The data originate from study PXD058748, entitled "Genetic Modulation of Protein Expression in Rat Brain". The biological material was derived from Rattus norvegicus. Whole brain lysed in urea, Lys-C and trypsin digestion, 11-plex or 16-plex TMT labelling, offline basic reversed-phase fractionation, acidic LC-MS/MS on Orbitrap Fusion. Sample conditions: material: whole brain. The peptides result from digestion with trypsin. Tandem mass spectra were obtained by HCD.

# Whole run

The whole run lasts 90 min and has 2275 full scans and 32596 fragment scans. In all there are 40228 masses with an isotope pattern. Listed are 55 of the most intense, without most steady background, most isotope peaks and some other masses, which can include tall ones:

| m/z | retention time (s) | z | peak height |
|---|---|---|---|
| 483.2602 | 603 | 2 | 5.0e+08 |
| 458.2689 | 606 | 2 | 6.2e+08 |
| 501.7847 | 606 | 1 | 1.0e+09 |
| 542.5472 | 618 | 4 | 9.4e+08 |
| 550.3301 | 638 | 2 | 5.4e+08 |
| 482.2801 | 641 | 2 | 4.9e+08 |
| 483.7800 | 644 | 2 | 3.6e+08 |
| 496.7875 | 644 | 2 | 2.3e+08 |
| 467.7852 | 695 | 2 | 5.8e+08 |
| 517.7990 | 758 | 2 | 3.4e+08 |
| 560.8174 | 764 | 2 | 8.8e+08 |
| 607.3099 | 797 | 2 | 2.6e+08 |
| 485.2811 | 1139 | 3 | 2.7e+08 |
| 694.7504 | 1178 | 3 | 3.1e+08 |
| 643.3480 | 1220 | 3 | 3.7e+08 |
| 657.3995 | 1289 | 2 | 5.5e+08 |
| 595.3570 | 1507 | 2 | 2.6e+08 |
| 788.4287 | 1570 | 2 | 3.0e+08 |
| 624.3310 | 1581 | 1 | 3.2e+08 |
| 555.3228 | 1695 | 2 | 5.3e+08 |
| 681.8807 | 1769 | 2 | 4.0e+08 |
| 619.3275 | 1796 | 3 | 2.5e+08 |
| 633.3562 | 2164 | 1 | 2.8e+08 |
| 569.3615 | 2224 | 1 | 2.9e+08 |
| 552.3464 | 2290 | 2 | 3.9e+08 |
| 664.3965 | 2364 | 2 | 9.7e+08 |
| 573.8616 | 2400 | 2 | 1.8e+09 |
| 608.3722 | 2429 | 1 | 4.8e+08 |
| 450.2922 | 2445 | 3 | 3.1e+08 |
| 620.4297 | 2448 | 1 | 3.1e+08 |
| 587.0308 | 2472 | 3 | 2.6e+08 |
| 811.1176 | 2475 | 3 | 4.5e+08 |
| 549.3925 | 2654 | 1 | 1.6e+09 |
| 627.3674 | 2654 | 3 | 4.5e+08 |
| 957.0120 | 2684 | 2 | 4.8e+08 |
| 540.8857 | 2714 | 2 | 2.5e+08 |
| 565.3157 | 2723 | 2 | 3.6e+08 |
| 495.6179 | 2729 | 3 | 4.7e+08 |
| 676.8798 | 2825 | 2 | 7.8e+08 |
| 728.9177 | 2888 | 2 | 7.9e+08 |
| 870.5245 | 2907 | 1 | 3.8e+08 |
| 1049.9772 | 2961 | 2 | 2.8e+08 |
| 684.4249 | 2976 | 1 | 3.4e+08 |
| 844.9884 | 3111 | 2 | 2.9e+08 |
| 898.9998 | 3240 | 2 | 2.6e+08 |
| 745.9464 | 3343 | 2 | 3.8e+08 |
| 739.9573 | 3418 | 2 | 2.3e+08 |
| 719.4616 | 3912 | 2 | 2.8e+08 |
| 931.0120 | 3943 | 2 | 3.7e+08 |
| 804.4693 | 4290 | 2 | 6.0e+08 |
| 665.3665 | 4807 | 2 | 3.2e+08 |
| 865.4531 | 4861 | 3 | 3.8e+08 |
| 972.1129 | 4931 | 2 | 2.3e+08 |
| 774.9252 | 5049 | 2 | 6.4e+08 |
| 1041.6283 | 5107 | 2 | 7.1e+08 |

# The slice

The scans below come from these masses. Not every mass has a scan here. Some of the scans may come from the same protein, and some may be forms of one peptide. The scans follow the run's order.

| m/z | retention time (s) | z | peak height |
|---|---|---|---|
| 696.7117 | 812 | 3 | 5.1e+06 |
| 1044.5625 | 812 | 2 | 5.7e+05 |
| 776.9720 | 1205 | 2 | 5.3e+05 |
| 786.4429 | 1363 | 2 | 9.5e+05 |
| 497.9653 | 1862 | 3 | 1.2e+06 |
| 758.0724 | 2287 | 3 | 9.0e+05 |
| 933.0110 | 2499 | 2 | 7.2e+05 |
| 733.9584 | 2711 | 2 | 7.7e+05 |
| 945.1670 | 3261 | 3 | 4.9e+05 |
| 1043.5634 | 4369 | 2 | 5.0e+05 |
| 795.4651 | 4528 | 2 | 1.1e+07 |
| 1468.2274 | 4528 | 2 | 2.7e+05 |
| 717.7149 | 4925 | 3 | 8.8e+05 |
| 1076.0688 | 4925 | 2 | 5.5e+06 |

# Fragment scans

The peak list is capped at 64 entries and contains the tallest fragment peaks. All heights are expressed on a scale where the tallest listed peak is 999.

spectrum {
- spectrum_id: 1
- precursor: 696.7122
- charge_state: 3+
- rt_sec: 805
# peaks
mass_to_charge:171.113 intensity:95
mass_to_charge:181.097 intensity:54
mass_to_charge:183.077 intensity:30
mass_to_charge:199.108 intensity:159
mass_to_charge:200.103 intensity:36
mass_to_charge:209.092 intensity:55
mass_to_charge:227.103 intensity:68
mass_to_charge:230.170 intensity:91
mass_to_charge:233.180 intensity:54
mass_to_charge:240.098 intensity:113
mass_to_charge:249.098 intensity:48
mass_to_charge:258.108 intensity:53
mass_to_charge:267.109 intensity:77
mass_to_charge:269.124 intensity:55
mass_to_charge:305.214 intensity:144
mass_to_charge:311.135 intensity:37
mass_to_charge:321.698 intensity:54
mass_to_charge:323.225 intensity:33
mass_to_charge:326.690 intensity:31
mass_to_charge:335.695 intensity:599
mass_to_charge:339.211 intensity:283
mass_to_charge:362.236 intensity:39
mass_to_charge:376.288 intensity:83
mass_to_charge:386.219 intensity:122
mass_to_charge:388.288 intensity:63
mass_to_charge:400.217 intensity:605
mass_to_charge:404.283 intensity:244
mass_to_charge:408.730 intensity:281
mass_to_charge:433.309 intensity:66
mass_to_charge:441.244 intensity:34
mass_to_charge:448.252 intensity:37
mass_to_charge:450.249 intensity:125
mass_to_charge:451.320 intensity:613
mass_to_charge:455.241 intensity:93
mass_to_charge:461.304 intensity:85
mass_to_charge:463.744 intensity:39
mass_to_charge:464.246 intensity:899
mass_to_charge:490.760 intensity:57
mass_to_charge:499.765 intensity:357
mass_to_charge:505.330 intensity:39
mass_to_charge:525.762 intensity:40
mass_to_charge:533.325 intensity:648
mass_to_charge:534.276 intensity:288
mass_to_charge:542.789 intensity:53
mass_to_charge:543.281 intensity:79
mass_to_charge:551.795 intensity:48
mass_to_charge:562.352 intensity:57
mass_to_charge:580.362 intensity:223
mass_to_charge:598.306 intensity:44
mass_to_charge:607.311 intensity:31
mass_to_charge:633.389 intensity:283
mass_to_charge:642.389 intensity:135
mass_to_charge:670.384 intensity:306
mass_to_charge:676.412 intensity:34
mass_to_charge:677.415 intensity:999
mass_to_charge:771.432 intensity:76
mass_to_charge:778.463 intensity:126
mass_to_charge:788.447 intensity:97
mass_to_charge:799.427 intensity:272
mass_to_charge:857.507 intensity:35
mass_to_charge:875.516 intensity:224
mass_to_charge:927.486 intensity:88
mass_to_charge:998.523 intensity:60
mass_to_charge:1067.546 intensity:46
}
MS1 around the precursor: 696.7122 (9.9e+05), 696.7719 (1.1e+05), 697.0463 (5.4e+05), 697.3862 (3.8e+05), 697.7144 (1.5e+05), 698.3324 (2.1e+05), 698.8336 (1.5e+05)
Likeliest peptide: [+304.2071]-VEHEQASQPTPEK[+304.2071] (0.99)
Source protein: Dystrobrevin, alpha (Dtna, A0A8I6AQU5)
Ion assignments: [(677.42, "y3+"), (464.25, "b5++"), (533.33, "b2+"), (451.32, "y1+"), (400.22, "b4++"), (335.70, "b3++"), (499.77, "b6++"), (670.38, "b3+"), (534.28, "b7-H2O++"), (339.21, "y3++"), (799.43, "b4+"), (404.28, "b1+"), (875.52, "y5+"), (580.36, "y2+"), (199.11, "int(PT)"), (305.21, "intact tag"), (642.39, "a3+"), (778.46, "y4+"), (240.10, "int(EQ-H2O)"), (171.11, "int(PT-CO)"), (455.24, "b5-H2O++"), (927.49, "b5+"), (376.29, "a1+"), (543.28, "b7++"), (267.11, "int(EH)"), (771.43, "a4+"), (227.10, "int(PE)"), (433.31, "y1-H2O+"), (998.52, "b6+"), (562.35, "y2-H2O+"), (490.76, "b6-H2O++"), (209.09, "int(PE-H2O)"), (181.10, "int(PT-H2O)"), (258.11, "int(EQ)"), (249.10, "int(EH-H2O)"), (1067.55, "b7-H2O+"), (598.31, "b8-H2O++"), (505.33, "a2+"), (200.10, "int(QA)"), (857.51, "y5-H2O+"), (326.69, "b3-H2O++"), (607.31, "b8++")]

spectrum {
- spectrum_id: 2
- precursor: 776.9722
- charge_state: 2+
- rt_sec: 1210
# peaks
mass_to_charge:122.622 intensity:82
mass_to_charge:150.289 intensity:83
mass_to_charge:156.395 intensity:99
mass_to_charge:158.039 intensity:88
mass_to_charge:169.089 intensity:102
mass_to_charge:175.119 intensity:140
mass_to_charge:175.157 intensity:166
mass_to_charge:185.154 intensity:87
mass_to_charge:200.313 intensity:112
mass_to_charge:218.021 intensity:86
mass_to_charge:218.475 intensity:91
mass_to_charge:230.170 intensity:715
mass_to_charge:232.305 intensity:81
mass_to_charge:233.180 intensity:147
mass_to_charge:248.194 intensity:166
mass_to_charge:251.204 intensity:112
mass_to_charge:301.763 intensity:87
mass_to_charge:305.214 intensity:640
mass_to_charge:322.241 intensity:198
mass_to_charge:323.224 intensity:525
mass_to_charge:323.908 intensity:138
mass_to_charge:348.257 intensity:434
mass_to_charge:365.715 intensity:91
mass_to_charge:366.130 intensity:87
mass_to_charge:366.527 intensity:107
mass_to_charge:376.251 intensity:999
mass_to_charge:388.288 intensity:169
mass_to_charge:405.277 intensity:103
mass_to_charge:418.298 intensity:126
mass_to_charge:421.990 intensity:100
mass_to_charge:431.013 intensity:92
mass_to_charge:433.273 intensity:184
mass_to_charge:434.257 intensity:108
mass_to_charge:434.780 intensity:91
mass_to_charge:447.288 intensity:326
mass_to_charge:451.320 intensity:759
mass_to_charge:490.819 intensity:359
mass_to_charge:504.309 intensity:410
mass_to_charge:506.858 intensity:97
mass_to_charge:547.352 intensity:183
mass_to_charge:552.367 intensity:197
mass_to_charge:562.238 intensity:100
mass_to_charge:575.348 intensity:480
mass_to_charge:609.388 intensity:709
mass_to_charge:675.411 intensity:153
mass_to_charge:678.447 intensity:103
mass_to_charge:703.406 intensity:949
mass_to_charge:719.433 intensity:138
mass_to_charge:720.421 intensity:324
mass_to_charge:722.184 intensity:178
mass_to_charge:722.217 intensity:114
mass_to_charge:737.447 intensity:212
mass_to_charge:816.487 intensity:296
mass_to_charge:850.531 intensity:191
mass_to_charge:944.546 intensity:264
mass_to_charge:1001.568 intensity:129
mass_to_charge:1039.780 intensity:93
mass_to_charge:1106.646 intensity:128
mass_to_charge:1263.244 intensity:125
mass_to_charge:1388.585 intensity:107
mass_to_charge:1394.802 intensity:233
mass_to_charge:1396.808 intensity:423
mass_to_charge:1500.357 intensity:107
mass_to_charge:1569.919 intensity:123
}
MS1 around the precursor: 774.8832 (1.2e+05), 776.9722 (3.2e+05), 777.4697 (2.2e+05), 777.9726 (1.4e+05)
Likeliest peptide: [+304.2071]-AAGAQIQGTK[+304.2071] (0.99)
Source protein: proton-translocating NAD(P)(+) transhydrogenase (Nnt, A0A8I6A0P0)
Ion assignments: [(376.25, "b1+"), (703.41, "b5+"), (451.32, "y1+"), (609.39, "y3+"), (305.21, "intact tag"), (575.35, "b4+"), (348.26, "a1+"), (504.31, "b3+"), (447.29, "b2+"), (720.42, "y4-NH3+"), (816.49, "b6+"), (944.55, "b7+"), (737.45, "y4+"), (552.37, "y2+"), (850.53, "y5+"), (547.35, "a4+"), (675.41, "a5+"), (719.43, "y4-H2O+"), (1001.57, "b8+"), (1106.65, "y8+")]

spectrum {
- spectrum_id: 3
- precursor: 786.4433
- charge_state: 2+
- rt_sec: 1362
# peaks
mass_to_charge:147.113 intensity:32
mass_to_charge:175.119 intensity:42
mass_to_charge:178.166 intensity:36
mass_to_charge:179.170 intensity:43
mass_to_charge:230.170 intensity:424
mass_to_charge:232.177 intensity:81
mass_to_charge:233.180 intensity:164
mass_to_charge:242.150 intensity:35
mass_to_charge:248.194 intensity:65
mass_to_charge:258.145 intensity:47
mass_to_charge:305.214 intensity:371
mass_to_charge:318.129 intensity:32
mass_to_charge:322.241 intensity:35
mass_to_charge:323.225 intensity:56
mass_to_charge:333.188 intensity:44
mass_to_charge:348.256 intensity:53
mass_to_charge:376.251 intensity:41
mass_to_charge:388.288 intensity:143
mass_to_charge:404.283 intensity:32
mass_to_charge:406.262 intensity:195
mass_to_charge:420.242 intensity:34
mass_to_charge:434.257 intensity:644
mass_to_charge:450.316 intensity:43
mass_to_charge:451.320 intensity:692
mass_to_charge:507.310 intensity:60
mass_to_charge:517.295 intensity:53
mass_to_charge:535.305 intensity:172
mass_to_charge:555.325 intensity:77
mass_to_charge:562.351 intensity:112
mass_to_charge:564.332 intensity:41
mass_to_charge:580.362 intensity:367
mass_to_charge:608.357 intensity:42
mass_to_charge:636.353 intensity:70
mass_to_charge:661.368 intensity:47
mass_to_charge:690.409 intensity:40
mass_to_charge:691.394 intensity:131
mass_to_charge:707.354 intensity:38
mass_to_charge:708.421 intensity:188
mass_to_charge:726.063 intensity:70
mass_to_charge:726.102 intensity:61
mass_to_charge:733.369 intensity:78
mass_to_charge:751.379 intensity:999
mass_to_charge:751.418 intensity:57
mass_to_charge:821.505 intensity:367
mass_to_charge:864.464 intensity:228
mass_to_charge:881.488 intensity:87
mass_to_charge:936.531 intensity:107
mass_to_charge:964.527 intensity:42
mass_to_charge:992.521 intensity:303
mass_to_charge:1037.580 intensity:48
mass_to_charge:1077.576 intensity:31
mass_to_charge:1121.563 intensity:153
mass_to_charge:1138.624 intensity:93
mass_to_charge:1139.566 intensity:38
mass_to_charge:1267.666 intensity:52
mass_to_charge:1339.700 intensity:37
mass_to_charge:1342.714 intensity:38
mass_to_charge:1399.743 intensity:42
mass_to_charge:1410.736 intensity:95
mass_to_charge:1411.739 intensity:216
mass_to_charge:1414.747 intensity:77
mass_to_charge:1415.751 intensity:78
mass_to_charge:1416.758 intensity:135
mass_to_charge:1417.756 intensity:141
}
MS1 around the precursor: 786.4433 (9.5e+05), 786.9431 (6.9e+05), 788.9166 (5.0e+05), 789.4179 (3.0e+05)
Likeliest peptide: [+304.2071]-ETTDLQEK[+304.2071] (0.99)
Source protein: Biorientation of chromosomes in cell division 1-like 1 (Bod1l1, M0RC54)
Ion assignments: [(751.38, "b4+"), (451.32, "y1+"), (434.26, "b1+"), (305.21, "intact tag"), (580.36, "y2+"), (821.51, "y4+"), (992.52, "b6+"), (864.46, "b5+"), (406.26, "a1+"), (708.42, "y3+"), (535.31, "b2+"), (1121.56, "b7+"), (691.39, "y3-NH3+"), (562.35, "y2-H2O+"), (936.53, "y5+"), (1138.62, "y7+"), (733.37, "b4-H2O+"), (636.35, "b3+"), (507.31, "a2+"), (517.30, "b2-H2O+"), (1037.58, "y6+"), (964.53, "a6+"), (608.36, "a3+"), (690.41, "y3-H2O+"), (242.15, "int(LQ)"), (318.13, "int(TTD)")]

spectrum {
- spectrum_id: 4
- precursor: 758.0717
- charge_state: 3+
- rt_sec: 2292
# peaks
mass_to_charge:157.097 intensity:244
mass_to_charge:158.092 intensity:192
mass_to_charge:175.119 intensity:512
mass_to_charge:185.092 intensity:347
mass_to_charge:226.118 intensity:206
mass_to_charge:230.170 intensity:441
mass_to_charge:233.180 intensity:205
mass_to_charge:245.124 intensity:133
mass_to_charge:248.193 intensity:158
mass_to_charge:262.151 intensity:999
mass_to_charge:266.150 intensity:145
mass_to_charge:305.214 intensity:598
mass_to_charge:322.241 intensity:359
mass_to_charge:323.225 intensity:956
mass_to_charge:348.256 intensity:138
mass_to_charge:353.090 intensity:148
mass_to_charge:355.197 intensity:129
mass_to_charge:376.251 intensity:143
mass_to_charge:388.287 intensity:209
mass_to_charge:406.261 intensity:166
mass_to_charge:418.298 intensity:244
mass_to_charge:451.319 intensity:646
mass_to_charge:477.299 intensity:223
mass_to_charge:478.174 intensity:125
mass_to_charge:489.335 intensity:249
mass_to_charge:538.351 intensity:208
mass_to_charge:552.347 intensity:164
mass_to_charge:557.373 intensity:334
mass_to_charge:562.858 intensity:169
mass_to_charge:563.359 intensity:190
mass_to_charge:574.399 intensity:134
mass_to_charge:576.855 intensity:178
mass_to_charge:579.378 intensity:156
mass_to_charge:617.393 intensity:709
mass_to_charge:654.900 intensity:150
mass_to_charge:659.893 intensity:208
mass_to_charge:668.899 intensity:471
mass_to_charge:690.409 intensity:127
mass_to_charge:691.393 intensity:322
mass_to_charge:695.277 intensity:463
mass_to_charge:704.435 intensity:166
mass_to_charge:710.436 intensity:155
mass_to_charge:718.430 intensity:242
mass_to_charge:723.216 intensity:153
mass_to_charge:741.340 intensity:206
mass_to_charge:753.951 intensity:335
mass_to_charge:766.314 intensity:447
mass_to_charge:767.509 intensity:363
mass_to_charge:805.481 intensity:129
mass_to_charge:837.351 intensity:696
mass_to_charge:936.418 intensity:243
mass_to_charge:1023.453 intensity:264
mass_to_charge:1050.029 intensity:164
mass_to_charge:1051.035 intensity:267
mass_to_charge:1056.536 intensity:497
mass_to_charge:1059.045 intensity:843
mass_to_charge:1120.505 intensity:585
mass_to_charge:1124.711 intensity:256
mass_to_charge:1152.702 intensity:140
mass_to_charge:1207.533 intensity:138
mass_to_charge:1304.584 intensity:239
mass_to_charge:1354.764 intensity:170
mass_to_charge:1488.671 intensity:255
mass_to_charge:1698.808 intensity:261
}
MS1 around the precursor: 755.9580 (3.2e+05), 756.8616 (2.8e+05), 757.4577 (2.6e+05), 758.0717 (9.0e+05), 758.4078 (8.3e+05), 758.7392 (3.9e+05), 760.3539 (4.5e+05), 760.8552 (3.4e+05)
Likeliest peptide: [+304.2071]-LRPLPSPSPSVAAGC[+57.0215]SESR (0.99)
Source protein: Potassium/sodium hyperpolarization-activated cyclic nucleotide-gated channel 4 (Hcn4, Q9JKA7)
Ion assignments: [(262.15, "y2+"), (837.35, "y8+"), (305.21, "intact tag"), (1120.51, "y11+"), (175.12, "y1+"), (668.90, "b10++"), (695.28, "y6+"), (766.31, "y7+"), (767.51, "b4-NH3+"), (185.09, "int(PS)"), (753.95, "b12++"), (557.37, "b2-NH3+"), (1023.45, "y10+"), (1698.81, "y17+"), (1124.71, "a8+"), (1488.67, "y15+"), (157.10, "int(PS-CO)"), (418.30, "b1+"), (936.42, "y9+"), (718.43, "b11++"), (1304.58, "y13+"), (659.89, "b10-H2O++"), (158.09, "y1-NH3+"), (576.86, "b8++"), (1152.70, "b8+"), (1207.53, "y12+"), (574.40, "b2+"), (245.12, "y2-NH3+"), (355.20, "int(PSVA)")]

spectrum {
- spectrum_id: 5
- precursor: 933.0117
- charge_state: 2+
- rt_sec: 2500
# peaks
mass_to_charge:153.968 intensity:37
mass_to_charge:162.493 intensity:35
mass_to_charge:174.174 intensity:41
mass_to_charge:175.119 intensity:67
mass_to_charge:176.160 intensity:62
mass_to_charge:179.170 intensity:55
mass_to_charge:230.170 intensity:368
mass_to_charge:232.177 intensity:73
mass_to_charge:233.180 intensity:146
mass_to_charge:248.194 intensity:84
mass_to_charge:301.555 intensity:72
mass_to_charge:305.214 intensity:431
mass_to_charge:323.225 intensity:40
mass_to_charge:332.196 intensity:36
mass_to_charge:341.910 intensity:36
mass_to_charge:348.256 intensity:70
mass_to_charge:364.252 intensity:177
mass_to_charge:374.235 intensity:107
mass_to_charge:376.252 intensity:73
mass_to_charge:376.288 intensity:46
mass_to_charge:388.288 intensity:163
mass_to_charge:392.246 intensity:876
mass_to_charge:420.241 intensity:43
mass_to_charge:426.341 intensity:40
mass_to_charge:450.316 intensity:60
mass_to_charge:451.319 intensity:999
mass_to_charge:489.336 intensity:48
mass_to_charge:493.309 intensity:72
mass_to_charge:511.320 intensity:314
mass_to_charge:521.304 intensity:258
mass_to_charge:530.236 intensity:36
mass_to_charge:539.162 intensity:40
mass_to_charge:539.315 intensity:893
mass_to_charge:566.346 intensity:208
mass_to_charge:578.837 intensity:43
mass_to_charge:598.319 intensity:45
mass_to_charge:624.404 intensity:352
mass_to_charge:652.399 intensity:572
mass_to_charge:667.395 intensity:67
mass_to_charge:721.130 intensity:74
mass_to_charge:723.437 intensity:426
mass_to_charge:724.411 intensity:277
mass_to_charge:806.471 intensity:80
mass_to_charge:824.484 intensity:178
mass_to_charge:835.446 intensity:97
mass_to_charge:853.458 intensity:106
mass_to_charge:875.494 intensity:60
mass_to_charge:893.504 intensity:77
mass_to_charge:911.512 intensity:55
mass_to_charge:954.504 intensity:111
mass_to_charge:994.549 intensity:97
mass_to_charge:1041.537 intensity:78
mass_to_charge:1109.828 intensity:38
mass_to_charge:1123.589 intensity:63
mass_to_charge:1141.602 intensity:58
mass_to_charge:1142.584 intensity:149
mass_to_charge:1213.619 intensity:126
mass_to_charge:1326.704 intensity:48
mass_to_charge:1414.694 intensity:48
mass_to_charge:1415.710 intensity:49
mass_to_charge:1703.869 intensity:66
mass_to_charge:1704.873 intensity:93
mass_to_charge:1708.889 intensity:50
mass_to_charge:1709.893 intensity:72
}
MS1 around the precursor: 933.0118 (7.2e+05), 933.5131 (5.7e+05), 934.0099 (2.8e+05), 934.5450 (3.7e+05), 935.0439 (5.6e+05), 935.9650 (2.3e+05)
Likeliest peptide: [+304.2071]-SFIATSTEGTDK[+304.2071] (0.99)
Source protein: Biorientation of chromosomes in cell division 1-like 1 (Bod1l1, M0RC54)
Ion assignments: [(451.32, "y1+"), (539.32, "b2+"), (392.25, "b1+"), (652.40, "b3+"), (305.21, "intact tag"), (723.44, "b4+"), (624.40, "a3+"), (511.32, "a2+"), (724.41, "y4+"), (521.30, "b2-H2O+"), (566.35, "y2+"), (824.48, "b5+"), (364.25, "a1+"), (1142.58, "y8+"), (1213.62, "y9+"), (954.50, "y6+"), (853.46, "y5+"), (835.45, "y5-H2O+"), (994.55, "b7-H2O+"), (806.47, "b5-H2O+"), (1041.54, "y7+"), (893.50, "b6-H2O+"), (667.40, "y3+"), (1123.59, "b8-H2O+"), (1141.60, "b8+"), (911.51, "b6+"), (1415.71, "b11+ iso1"), (1326.70, "y10+"), (1414.69, "b11+"), (332.20, "int(FIA)")]

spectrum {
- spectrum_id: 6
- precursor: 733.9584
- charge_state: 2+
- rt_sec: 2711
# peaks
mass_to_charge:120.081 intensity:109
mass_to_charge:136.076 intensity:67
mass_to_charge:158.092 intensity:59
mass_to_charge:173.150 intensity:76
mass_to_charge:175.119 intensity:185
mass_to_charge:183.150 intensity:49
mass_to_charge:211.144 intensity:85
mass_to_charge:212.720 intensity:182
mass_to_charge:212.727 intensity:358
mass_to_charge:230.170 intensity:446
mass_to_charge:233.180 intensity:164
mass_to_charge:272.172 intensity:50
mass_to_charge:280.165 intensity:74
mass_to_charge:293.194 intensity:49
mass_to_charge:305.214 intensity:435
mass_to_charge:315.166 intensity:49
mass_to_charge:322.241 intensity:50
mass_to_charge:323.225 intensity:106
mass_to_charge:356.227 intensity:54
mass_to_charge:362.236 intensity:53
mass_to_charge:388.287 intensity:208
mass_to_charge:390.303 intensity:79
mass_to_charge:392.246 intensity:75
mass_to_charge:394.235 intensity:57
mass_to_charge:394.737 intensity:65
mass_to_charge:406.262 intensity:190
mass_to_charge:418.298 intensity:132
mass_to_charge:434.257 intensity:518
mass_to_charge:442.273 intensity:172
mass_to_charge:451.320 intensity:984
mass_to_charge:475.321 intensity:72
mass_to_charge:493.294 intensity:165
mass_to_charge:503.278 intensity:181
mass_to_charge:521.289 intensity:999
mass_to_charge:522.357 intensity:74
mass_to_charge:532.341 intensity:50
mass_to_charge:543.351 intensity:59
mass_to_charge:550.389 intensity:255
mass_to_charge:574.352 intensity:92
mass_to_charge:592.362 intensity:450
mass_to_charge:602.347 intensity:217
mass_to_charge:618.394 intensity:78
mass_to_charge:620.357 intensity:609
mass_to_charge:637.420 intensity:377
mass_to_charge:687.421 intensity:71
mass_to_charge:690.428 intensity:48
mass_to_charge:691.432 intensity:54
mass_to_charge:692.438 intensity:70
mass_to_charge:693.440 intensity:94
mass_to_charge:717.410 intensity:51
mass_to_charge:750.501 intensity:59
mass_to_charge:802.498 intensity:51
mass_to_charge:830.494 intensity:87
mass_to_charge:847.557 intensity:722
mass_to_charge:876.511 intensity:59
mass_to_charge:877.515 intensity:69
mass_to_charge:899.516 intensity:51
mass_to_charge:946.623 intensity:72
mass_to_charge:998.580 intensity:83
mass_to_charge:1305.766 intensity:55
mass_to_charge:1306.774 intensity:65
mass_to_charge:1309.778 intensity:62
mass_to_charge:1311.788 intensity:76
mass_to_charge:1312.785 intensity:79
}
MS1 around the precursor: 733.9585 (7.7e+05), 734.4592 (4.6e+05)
Likeliest peptide: [+304.2071]-ESVPLSVK[+304.2071] (0.99)
Source protein: Receptor-interacting serine/threonine-protein kinase 1 (Ripk1, A6J7H3)
Ion assignments: [(521.29, "b2+"), (451.32, "y1+"), (847.56, "y5+"), (620.36, "b3+"), (434.26, "b1+"), (592.36, "a3+"), (305.21, "intact tag"), (637.42, "y3+"), (550.39, "y2+"), (602.35, "b3-H2O+"), (406.26, "a1+"), (503.28, "b2-H2O+"), (493.29, "a2+"), (830.49, "b5+"), (211.14, "int(PL)"), (998.58, "b7-H2O+"), (946.62, "y6+"), (750.50, "y4+"), (802.50, "a5+"), (899.52, "b6-H2O+"), (717.41, "b4+"), (183.15, "int(PL-CO)")]

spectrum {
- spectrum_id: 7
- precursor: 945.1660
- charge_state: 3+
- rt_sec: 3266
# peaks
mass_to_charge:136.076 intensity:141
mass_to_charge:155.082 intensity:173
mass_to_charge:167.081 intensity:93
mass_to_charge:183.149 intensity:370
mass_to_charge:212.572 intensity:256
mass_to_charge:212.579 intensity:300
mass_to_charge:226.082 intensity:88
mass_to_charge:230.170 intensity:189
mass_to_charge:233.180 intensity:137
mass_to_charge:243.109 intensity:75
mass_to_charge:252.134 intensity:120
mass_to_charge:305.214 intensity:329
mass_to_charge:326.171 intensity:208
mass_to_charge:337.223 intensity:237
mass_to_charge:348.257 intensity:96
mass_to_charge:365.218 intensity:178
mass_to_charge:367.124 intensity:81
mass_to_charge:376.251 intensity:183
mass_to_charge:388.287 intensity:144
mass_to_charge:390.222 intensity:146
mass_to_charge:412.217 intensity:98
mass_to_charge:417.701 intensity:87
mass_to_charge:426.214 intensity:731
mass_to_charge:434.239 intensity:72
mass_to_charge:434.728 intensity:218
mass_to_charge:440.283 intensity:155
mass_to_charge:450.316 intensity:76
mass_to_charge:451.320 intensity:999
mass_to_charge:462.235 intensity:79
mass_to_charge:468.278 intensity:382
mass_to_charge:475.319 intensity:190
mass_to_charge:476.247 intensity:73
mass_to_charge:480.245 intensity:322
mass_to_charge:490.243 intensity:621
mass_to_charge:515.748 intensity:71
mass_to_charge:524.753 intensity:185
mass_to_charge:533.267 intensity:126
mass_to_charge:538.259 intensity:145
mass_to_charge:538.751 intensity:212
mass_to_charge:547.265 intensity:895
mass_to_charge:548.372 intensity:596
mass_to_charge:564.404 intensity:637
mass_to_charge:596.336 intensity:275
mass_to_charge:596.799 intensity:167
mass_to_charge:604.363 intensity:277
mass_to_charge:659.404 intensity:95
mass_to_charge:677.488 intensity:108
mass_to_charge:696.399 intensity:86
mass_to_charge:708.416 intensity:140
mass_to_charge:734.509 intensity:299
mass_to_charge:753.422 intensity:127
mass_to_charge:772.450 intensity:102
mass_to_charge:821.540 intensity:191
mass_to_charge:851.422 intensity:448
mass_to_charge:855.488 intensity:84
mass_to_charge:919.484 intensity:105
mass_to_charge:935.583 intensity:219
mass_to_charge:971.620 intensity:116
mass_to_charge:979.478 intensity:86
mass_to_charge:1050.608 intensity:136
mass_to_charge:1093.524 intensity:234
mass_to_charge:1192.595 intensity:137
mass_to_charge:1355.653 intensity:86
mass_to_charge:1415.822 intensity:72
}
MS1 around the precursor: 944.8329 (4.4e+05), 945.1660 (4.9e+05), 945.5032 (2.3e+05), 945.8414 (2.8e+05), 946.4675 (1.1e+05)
Likeliest peptide: [+304.2071]-YQM[+15.9949]GDQNVYPGPIDNSGLLK[+304.2071] (0.90)
Source protein: Ubiquitin carboxyl-terminal hydrolase (Usp15, A6HQN9)
Ion assignments: [(451.32, "y1+"), (564.40, "y2+"), (851.42, "b5-CH4SO+"), (468.28, "b1+"), (305.21, "intact tag"), (480.25, "int(PGPID)"), (734.51, "y4+"), (596.34, "b2+"), (1093.52, "b7-CH4SO+"), (935.58, "y6+"), (326.17, "int(PID)"), (821.54, "y5+"), (365.22, "int(PGPI)"), (440.28, "a1+"), (136.08, "Y immonium"), (1192.60, "b8-CH4SO+"), (1050.61, "y7+"), (252.13, "int(PGP)"), (677.49, "y3+"), (1355.65, "b9-CH4SO+"), (979.48, "b6-CH4SO+")]

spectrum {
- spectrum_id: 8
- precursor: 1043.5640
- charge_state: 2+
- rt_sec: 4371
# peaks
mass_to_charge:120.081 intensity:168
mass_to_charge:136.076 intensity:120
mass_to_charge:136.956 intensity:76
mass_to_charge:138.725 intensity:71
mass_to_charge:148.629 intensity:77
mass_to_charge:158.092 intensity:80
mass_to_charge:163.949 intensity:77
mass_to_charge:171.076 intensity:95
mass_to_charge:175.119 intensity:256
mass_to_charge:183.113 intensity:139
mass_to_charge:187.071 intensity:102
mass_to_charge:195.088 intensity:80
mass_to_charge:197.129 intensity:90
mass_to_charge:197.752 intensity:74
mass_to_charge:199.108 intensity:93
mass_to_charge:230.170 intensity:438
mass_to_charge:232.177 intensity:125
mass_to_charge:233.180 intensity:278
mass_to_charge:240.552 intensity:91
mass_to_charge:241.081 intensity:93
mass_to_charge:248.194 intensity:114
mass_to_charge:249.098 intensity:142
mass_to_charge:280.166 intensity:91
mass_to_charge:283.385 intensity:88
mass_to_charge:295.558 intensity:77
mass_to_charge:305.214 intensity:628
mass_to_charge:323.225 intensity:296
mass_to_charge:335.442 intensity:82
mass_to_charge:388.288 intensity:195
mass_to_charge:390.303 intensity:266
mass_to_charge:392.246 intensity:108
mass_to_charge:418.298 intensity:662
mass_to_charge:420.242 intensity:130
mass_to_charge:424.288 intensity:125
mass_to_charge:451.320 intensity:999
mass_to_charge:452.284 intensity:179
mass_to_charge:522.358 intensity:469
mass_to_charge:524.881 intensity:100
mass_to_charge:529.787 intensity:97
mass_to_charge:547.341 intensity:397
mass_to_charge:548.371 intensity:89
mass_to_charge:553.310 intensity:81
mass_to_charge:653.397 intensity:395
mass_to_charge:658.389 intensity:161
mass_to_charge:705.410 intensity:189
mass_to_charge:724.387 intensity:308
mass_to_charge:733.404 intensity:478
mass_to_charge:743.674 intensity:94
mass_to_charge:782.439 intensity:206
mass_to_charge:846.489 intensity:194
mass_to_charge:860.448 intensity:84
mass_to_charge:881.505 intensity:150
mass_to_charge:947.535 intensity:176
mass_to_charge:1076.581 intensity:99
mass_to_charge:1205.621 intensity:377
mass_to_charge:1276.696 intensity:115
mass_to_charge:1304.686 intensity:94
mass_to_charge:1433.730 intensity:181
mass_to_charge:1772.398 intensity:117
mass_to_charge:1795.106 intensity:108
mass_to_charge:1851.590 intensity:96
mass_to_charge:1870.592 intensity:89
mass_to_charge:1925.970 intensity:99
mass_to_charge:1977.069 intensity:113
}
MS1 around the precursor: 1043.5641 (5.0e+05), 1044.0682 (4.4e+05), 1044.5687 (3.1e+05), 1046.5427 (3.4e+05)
Likeliest peptide: [+304.2071]-LEGELTEEVEMAK[+304.2071] (0.99)
Source protein: Structural maintenance of chromosomes protein 1A (Smc1a, Q9Z1M9)
Ion assignments: [(451.32, "y1+"), (418.30, "b1+"), (305.21, "intact tag"), (733.40, "b4+"), (522.36, "y2+"), (547.34, "b2+"), (653.40, "y3+"), (1205.62, "b8+"), (390.30, "a1+"), (782.44, "y4+"), (846.49, "b5+"), (705.41, "a4+"), (1433.73, "b10+"), (947.54, "b6+"), (881.51, "y5+"), (1276.70, "a9+"), (187.07, "int(EG)"), (1076.58, "b7+"), (1304.69, "b9+")]

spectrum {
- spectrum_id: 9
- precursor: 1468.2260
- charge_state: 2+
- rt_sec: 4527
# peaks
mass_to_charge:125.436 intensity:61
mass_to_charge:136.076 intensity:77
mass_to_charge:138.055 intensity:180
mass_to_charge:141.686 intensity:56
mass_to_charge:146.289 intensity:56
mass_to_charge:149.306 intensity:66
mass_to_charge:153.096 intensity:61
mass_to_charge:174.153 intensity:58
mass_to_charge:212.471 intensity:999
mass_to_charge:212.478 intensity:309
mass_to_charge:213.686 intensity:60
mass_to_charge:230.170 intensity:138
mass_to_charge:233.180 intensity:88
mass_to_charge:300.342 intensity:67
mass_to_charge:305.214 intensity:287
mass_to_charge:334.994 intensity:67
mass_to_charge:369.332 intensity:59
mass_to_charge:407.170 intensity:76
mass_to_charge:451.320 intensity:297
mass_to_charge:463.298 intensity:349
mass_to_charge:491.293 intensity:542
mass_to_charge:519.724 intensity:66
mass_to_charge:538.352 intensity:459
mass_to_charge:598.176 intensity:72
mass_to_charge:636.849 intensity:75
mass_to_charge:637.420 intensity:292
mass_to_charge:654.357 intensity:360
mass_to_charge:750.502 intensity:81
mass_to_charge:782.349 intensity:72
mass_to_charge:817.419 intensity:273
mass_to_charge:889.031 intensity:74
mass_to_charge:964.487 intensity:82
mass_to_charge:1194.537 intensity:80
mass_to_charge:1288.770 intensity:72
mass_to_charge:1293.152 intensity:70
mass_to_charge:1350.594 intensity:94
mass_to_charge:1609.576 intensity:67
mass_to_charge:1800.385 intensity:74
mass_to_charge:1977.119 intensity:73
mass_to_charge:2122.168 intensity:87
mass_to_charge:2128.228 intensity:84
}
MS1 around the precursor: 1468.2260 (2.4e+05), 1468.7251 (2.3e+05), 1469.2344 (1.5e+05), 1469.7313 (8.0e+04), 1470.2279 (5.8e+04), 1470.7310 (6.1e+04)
Likeliest peptide: [+304.2071]-WYYFDDSSVSTASEDQIVSK[+304.2071] (0.90)
Source protein: Ubiquitin carboxyl-terminal hydrolase (Usp15, A6HQN9)
Ion assignments: [(491.29, "b1+"), (538.35, "y2+"), (654.36, "b2+"), (463.30, "a1+"), (451.32, "y1+"), (637.42, "y3+"), (305.21, "intact tag"), (817.42, "b3+"), (1350.59, "b8-H2O+"), (964.49, "b4+"), (750.50, "y4+"), (1194.54, "b6+"), (136.08, "Y immonium")]

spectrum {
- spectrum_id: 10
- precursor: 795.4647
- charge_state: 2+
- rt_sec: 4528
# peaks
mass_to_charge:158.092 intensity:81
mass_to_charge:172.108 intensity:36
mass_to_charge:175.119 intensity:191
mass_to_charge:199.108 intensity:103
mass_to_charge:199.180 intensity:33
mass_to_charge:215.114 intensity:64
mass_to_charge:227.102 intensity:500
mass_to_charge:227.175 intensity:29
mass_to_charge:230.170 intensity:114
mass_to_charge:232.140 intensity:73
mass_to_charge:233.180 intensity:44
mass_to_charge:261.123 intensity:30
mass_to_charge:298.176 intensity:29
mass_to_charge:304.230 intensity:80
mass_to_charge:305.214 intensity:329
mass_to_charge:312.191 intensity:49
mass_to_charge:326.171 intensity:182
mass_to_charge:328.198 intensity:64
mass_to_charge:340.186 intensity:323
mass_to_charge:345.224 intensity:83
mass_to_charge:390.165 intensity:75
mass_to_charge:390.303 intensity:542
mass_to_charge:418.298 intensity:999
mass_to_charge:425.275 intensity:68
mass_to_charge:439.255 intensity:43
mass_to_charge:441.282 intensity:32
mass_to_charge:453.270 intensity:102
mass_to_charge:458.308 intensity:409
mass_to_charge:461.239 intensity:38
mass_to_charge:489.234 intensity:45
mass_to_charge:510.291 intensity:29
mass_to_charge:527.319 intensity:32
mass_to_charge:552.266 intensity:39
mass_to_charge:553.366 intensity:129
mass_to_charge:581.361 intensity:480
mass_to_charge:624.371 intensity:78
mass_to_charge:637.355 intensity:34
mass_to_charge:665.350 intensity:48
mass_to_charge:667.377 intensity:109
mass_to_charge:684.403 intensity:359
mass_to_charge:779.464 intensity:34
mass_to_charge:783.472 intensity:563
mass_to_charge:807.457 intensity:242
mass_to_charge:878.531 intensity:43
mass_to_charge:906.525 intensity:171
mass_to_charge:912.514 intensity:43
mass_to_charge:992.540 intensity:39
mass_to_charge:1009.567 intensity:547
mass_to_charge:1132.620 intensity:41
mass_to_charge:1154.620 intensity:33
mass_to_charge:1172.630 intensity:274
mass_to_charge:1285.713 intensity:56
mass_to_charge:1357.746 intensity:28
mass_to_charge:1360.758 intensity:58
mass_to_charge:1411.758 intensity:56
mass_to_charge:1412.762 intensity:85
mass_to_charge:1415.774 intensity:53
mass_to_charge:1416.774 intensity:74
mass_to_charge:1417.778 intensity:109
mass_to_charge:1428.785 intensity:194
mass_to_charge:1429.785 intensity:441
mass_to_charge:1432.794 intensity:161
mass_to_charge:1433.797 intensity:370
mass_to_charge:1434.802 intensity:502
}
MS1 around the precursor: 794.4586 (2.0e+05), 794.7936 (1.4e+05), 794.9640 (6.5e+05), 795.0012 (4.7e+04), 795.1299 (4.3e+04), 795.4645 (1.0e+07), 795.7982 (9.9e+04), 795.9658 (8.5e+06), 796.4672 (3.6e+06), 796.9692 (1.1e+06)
Likeliest peptide: [+304.2071]-LYPEVPEILGR (0.99)
Source protein: Magnesium-dependent phosphatase 1 (Mdp1, D4A4U3)
Ion assignments: [(418.30, "b1+"), (783.47, "y7+"), (1009.57, "y9+"), (390.30, "a1+"), (227.10, "int(PE)"), (581.36, "b2+"), (458.31, "y4+"), (684.40, "y6+"), (305.21, "intact tag"), (340.19, "int(PEI)"), (1172.63, "y10+"), (807.46, "b4+"), (175.12, "y1+"), (326.17, "int(PEV)"), (906.53, "b5+"), (553.37, "a2+"), (667.38, "y6-NH3+"), (199.11, "int(PE-CO)"), (453.27, "int(PEIL)"), (345.22, "y3+"), (158.09, "y1-NH3+"), (390.17, "int(YPE)"), (232.14, "y2+"), (328.20, "y3-NH3+"), (215.11, "y2-NH3+"), (665.35, "int(PEVPEI)"), (489.23, "int(YPEV)"), (912.51, "y8+"), (878.53, "a5+"), (439.26, "int(VPEI)"), (1132.62, "b7+"), (992.54, "y9-NH3+"), (552.27, "int(PEVPE)"), (779.46, "a4+"), (1154.62, "y10-H2O+"), (199.18, "int(IL-CO)"), (441.28, "y4-NH3+"), (261.12, "int(YP)"), (227.18, "int(IL)"), (510.29, "int(PEILG)")]

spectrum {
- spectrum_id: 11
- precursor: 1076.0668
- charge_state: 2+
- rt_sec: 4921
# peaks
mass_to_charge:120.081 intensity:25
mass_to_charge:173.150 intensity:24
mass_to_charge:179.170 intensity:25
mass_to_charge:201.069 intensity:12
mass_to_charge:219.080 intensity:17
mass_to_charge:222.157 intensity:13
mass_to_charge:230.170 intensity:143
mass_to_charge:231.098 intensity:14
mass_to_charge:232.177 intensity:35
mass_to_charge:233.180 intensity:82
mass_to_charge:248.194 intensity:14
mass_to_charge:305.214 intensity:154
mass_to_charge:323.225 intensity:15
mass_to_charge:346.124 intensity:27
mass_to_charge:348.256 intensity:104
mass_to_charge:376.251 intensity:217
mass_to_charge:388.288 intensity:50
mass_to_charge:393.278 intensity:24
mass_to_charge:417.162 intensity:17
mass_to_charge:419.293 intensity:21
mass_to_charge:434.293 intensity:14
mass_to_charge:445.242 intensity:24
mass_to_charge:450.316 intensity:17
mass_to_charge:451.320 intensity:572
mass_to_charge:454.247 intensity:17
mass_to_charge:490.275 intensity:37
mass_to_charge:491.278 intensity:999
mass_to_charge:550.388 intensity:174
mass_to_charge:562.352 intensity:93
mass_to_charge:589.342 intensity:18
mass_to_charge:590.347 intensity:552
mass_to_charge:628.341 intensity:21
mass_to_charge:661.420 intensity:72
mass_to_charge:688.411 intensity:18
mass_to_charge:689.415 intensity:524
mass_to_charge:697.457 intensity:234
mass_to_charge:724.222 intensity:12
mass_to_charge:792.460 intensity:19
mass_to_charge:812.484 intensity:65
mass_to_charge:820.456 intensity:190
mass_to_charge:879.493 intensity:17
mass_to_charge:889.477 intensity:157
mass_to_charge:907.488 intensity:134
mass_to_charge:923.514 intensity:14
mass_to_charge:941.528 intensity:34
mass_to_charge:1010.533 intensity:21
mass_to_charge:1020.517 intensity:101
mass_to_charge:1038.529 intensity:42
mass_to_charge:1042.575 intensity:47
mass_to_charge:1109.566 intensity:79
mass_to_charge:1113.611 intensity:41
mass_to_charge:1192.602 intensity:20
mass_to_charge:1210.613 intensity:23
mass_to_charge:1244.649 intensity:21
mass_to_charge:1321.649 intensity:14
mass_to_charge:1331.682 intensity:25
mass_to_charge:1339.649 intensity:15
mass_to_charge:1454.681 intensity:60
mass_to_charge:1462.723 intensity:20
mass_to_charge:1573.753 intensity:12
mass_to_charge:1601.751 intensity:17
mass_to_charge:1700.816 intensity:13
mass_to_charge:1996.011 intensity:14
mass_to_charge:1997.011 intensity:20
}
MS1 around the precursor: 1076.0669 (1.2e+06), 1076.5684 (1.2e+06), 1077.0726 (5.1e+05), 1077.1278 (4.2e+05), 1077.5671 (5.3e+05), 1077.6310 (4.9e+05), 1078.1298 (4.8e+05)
Likeliest peptide: [+304.2071]-ADVVMSMATEDFVK[+304.2071] (0.99)
Source protein: Hydroxysteroid dehydrogenase-like protein 2 (Hsdl2, Q4V8F9)
Ion assignments: [(491.28, "b2+"), (451.32, "y1+"), (590.35, "b3+"), (689.42, "b4+"), (697.46, "y3+"), (376.25, "b1+"), (820.46, "b5+"), (550.39, "y2+"), (889.48, "b6-H2O+"), (305.21, "intact tag"), (907.49, "b6+"), (348.26, "a1+"), (1020.52, "b7-H2O+"), (562.35, "a3+"), (1109.57, "b8+"), (661.42, "a4+"), (812.48, "y4+"), (1454.68, "b11+"), (1042.58, "y6+"), (1038.53, "b7+"), (1113.61, "y7+"), (941.53, "y5+"), (346.12, "int(TED)"), (120.08, "F immonium"), (1331.68, "y9+"), (1210.61, "b9+"), (1244.65, "y8+"), (1010.53, "a7+"), (1192.60, "b9-H2O+"), (1462.72, "y10+"), (792.46, "a5+"), (879.49, "a6+"), (417.16, "int(ATED)"), (219.08, "int(MS)"), (1601.75, "b12+"), (1339.65, "b10+"), (434.29, "y1-NH3+"), (1321.65, "b10-H2O+"), (231.10, "int(TE)"), (923.51, "y5-H2O+"), (1700.82, "b13+"), (1573.75, "a12+"), (201.07, "int(MS-H2O)")]

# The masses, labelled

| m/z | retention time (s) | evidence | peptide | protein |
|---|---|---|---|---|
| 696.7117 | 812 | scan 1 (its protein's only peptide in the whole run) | [+304.2071]-VEHEQASQPTPEK[+304.2071] | Dtna (rests on one peptide) |
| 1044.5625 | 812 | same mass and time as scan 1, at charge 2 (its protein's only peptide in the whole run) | [+304.2071]-VEHEQASQPTPEK[+304.2071] | Dtna (rests on one peptide) |
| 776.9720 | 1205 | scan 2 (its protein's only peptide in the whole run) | [+304.2071]-AAGAQIQGTK[+304.2071] | Nnt (rests on one peptide) |
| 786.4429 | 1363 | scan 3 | [+304.2071]-ETTDLQEK[+304.2071] | Bod1l1 |
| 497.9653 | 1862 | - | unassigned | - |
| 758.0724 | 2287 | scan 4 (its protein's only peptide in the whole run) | [+304.2071]-LRPLPSPSPSVAAGC[+57.0215]SESR | Hcn4 (rests on one peptide) |
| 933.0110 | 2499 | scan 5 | [+304.2071]-SFIATSTEGTDK[+304.2071] | Bod1l1 |
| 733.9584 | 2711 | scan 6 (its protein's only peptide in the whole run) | [+304.2071]-ESVPLSVK[+304.2071] | Ripk1 (rests on one peptide) |
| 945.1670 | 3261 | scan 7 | [+304.2071]-YQM[+15.9949]GDQNVYPGPIDNSGLLK[+304.2071] | Usp15 |
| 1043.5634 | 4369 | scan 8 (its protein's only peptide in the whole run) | [+304.2071]-LEGELTEEVEMAK[+304.2071] | Smc1a (rests on one peptide) |
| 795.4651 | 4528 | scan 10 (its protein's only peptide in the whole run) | [+304.2071]-LYPEVPEILGR | Mdp1 (rests on one peptide) |
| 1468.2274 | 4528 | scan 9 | [+304.2071]-WYYFDDSSVSTASEDQIVSK[+304.2071] | Usp15 |
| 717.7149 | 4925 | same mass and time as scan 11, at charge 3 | [+304.2071]-ADVVMSMATEDFVK[+304.2071] | Hsdl2 |
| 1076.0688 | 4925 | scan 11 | [+304.2071]-ADVVMSMATEDFVK[+304.2071] | Hsdl2 |

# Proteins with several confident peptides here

- Scans 3 and 5: 2 peptides of Biorientation of chromosomes in cell division 1-like 1 (Bod1l1, M0RC54). These scans cover residues 1500-1511 and 2864-2871 of its 3039 residues.
- Scans 7 and 9: 2 peptides of Ubiquitin carboxyl-terminal hydrolase (Usp15, A6HQN9). These scans cover residues 53-72 and 904-923 of its 981 residues.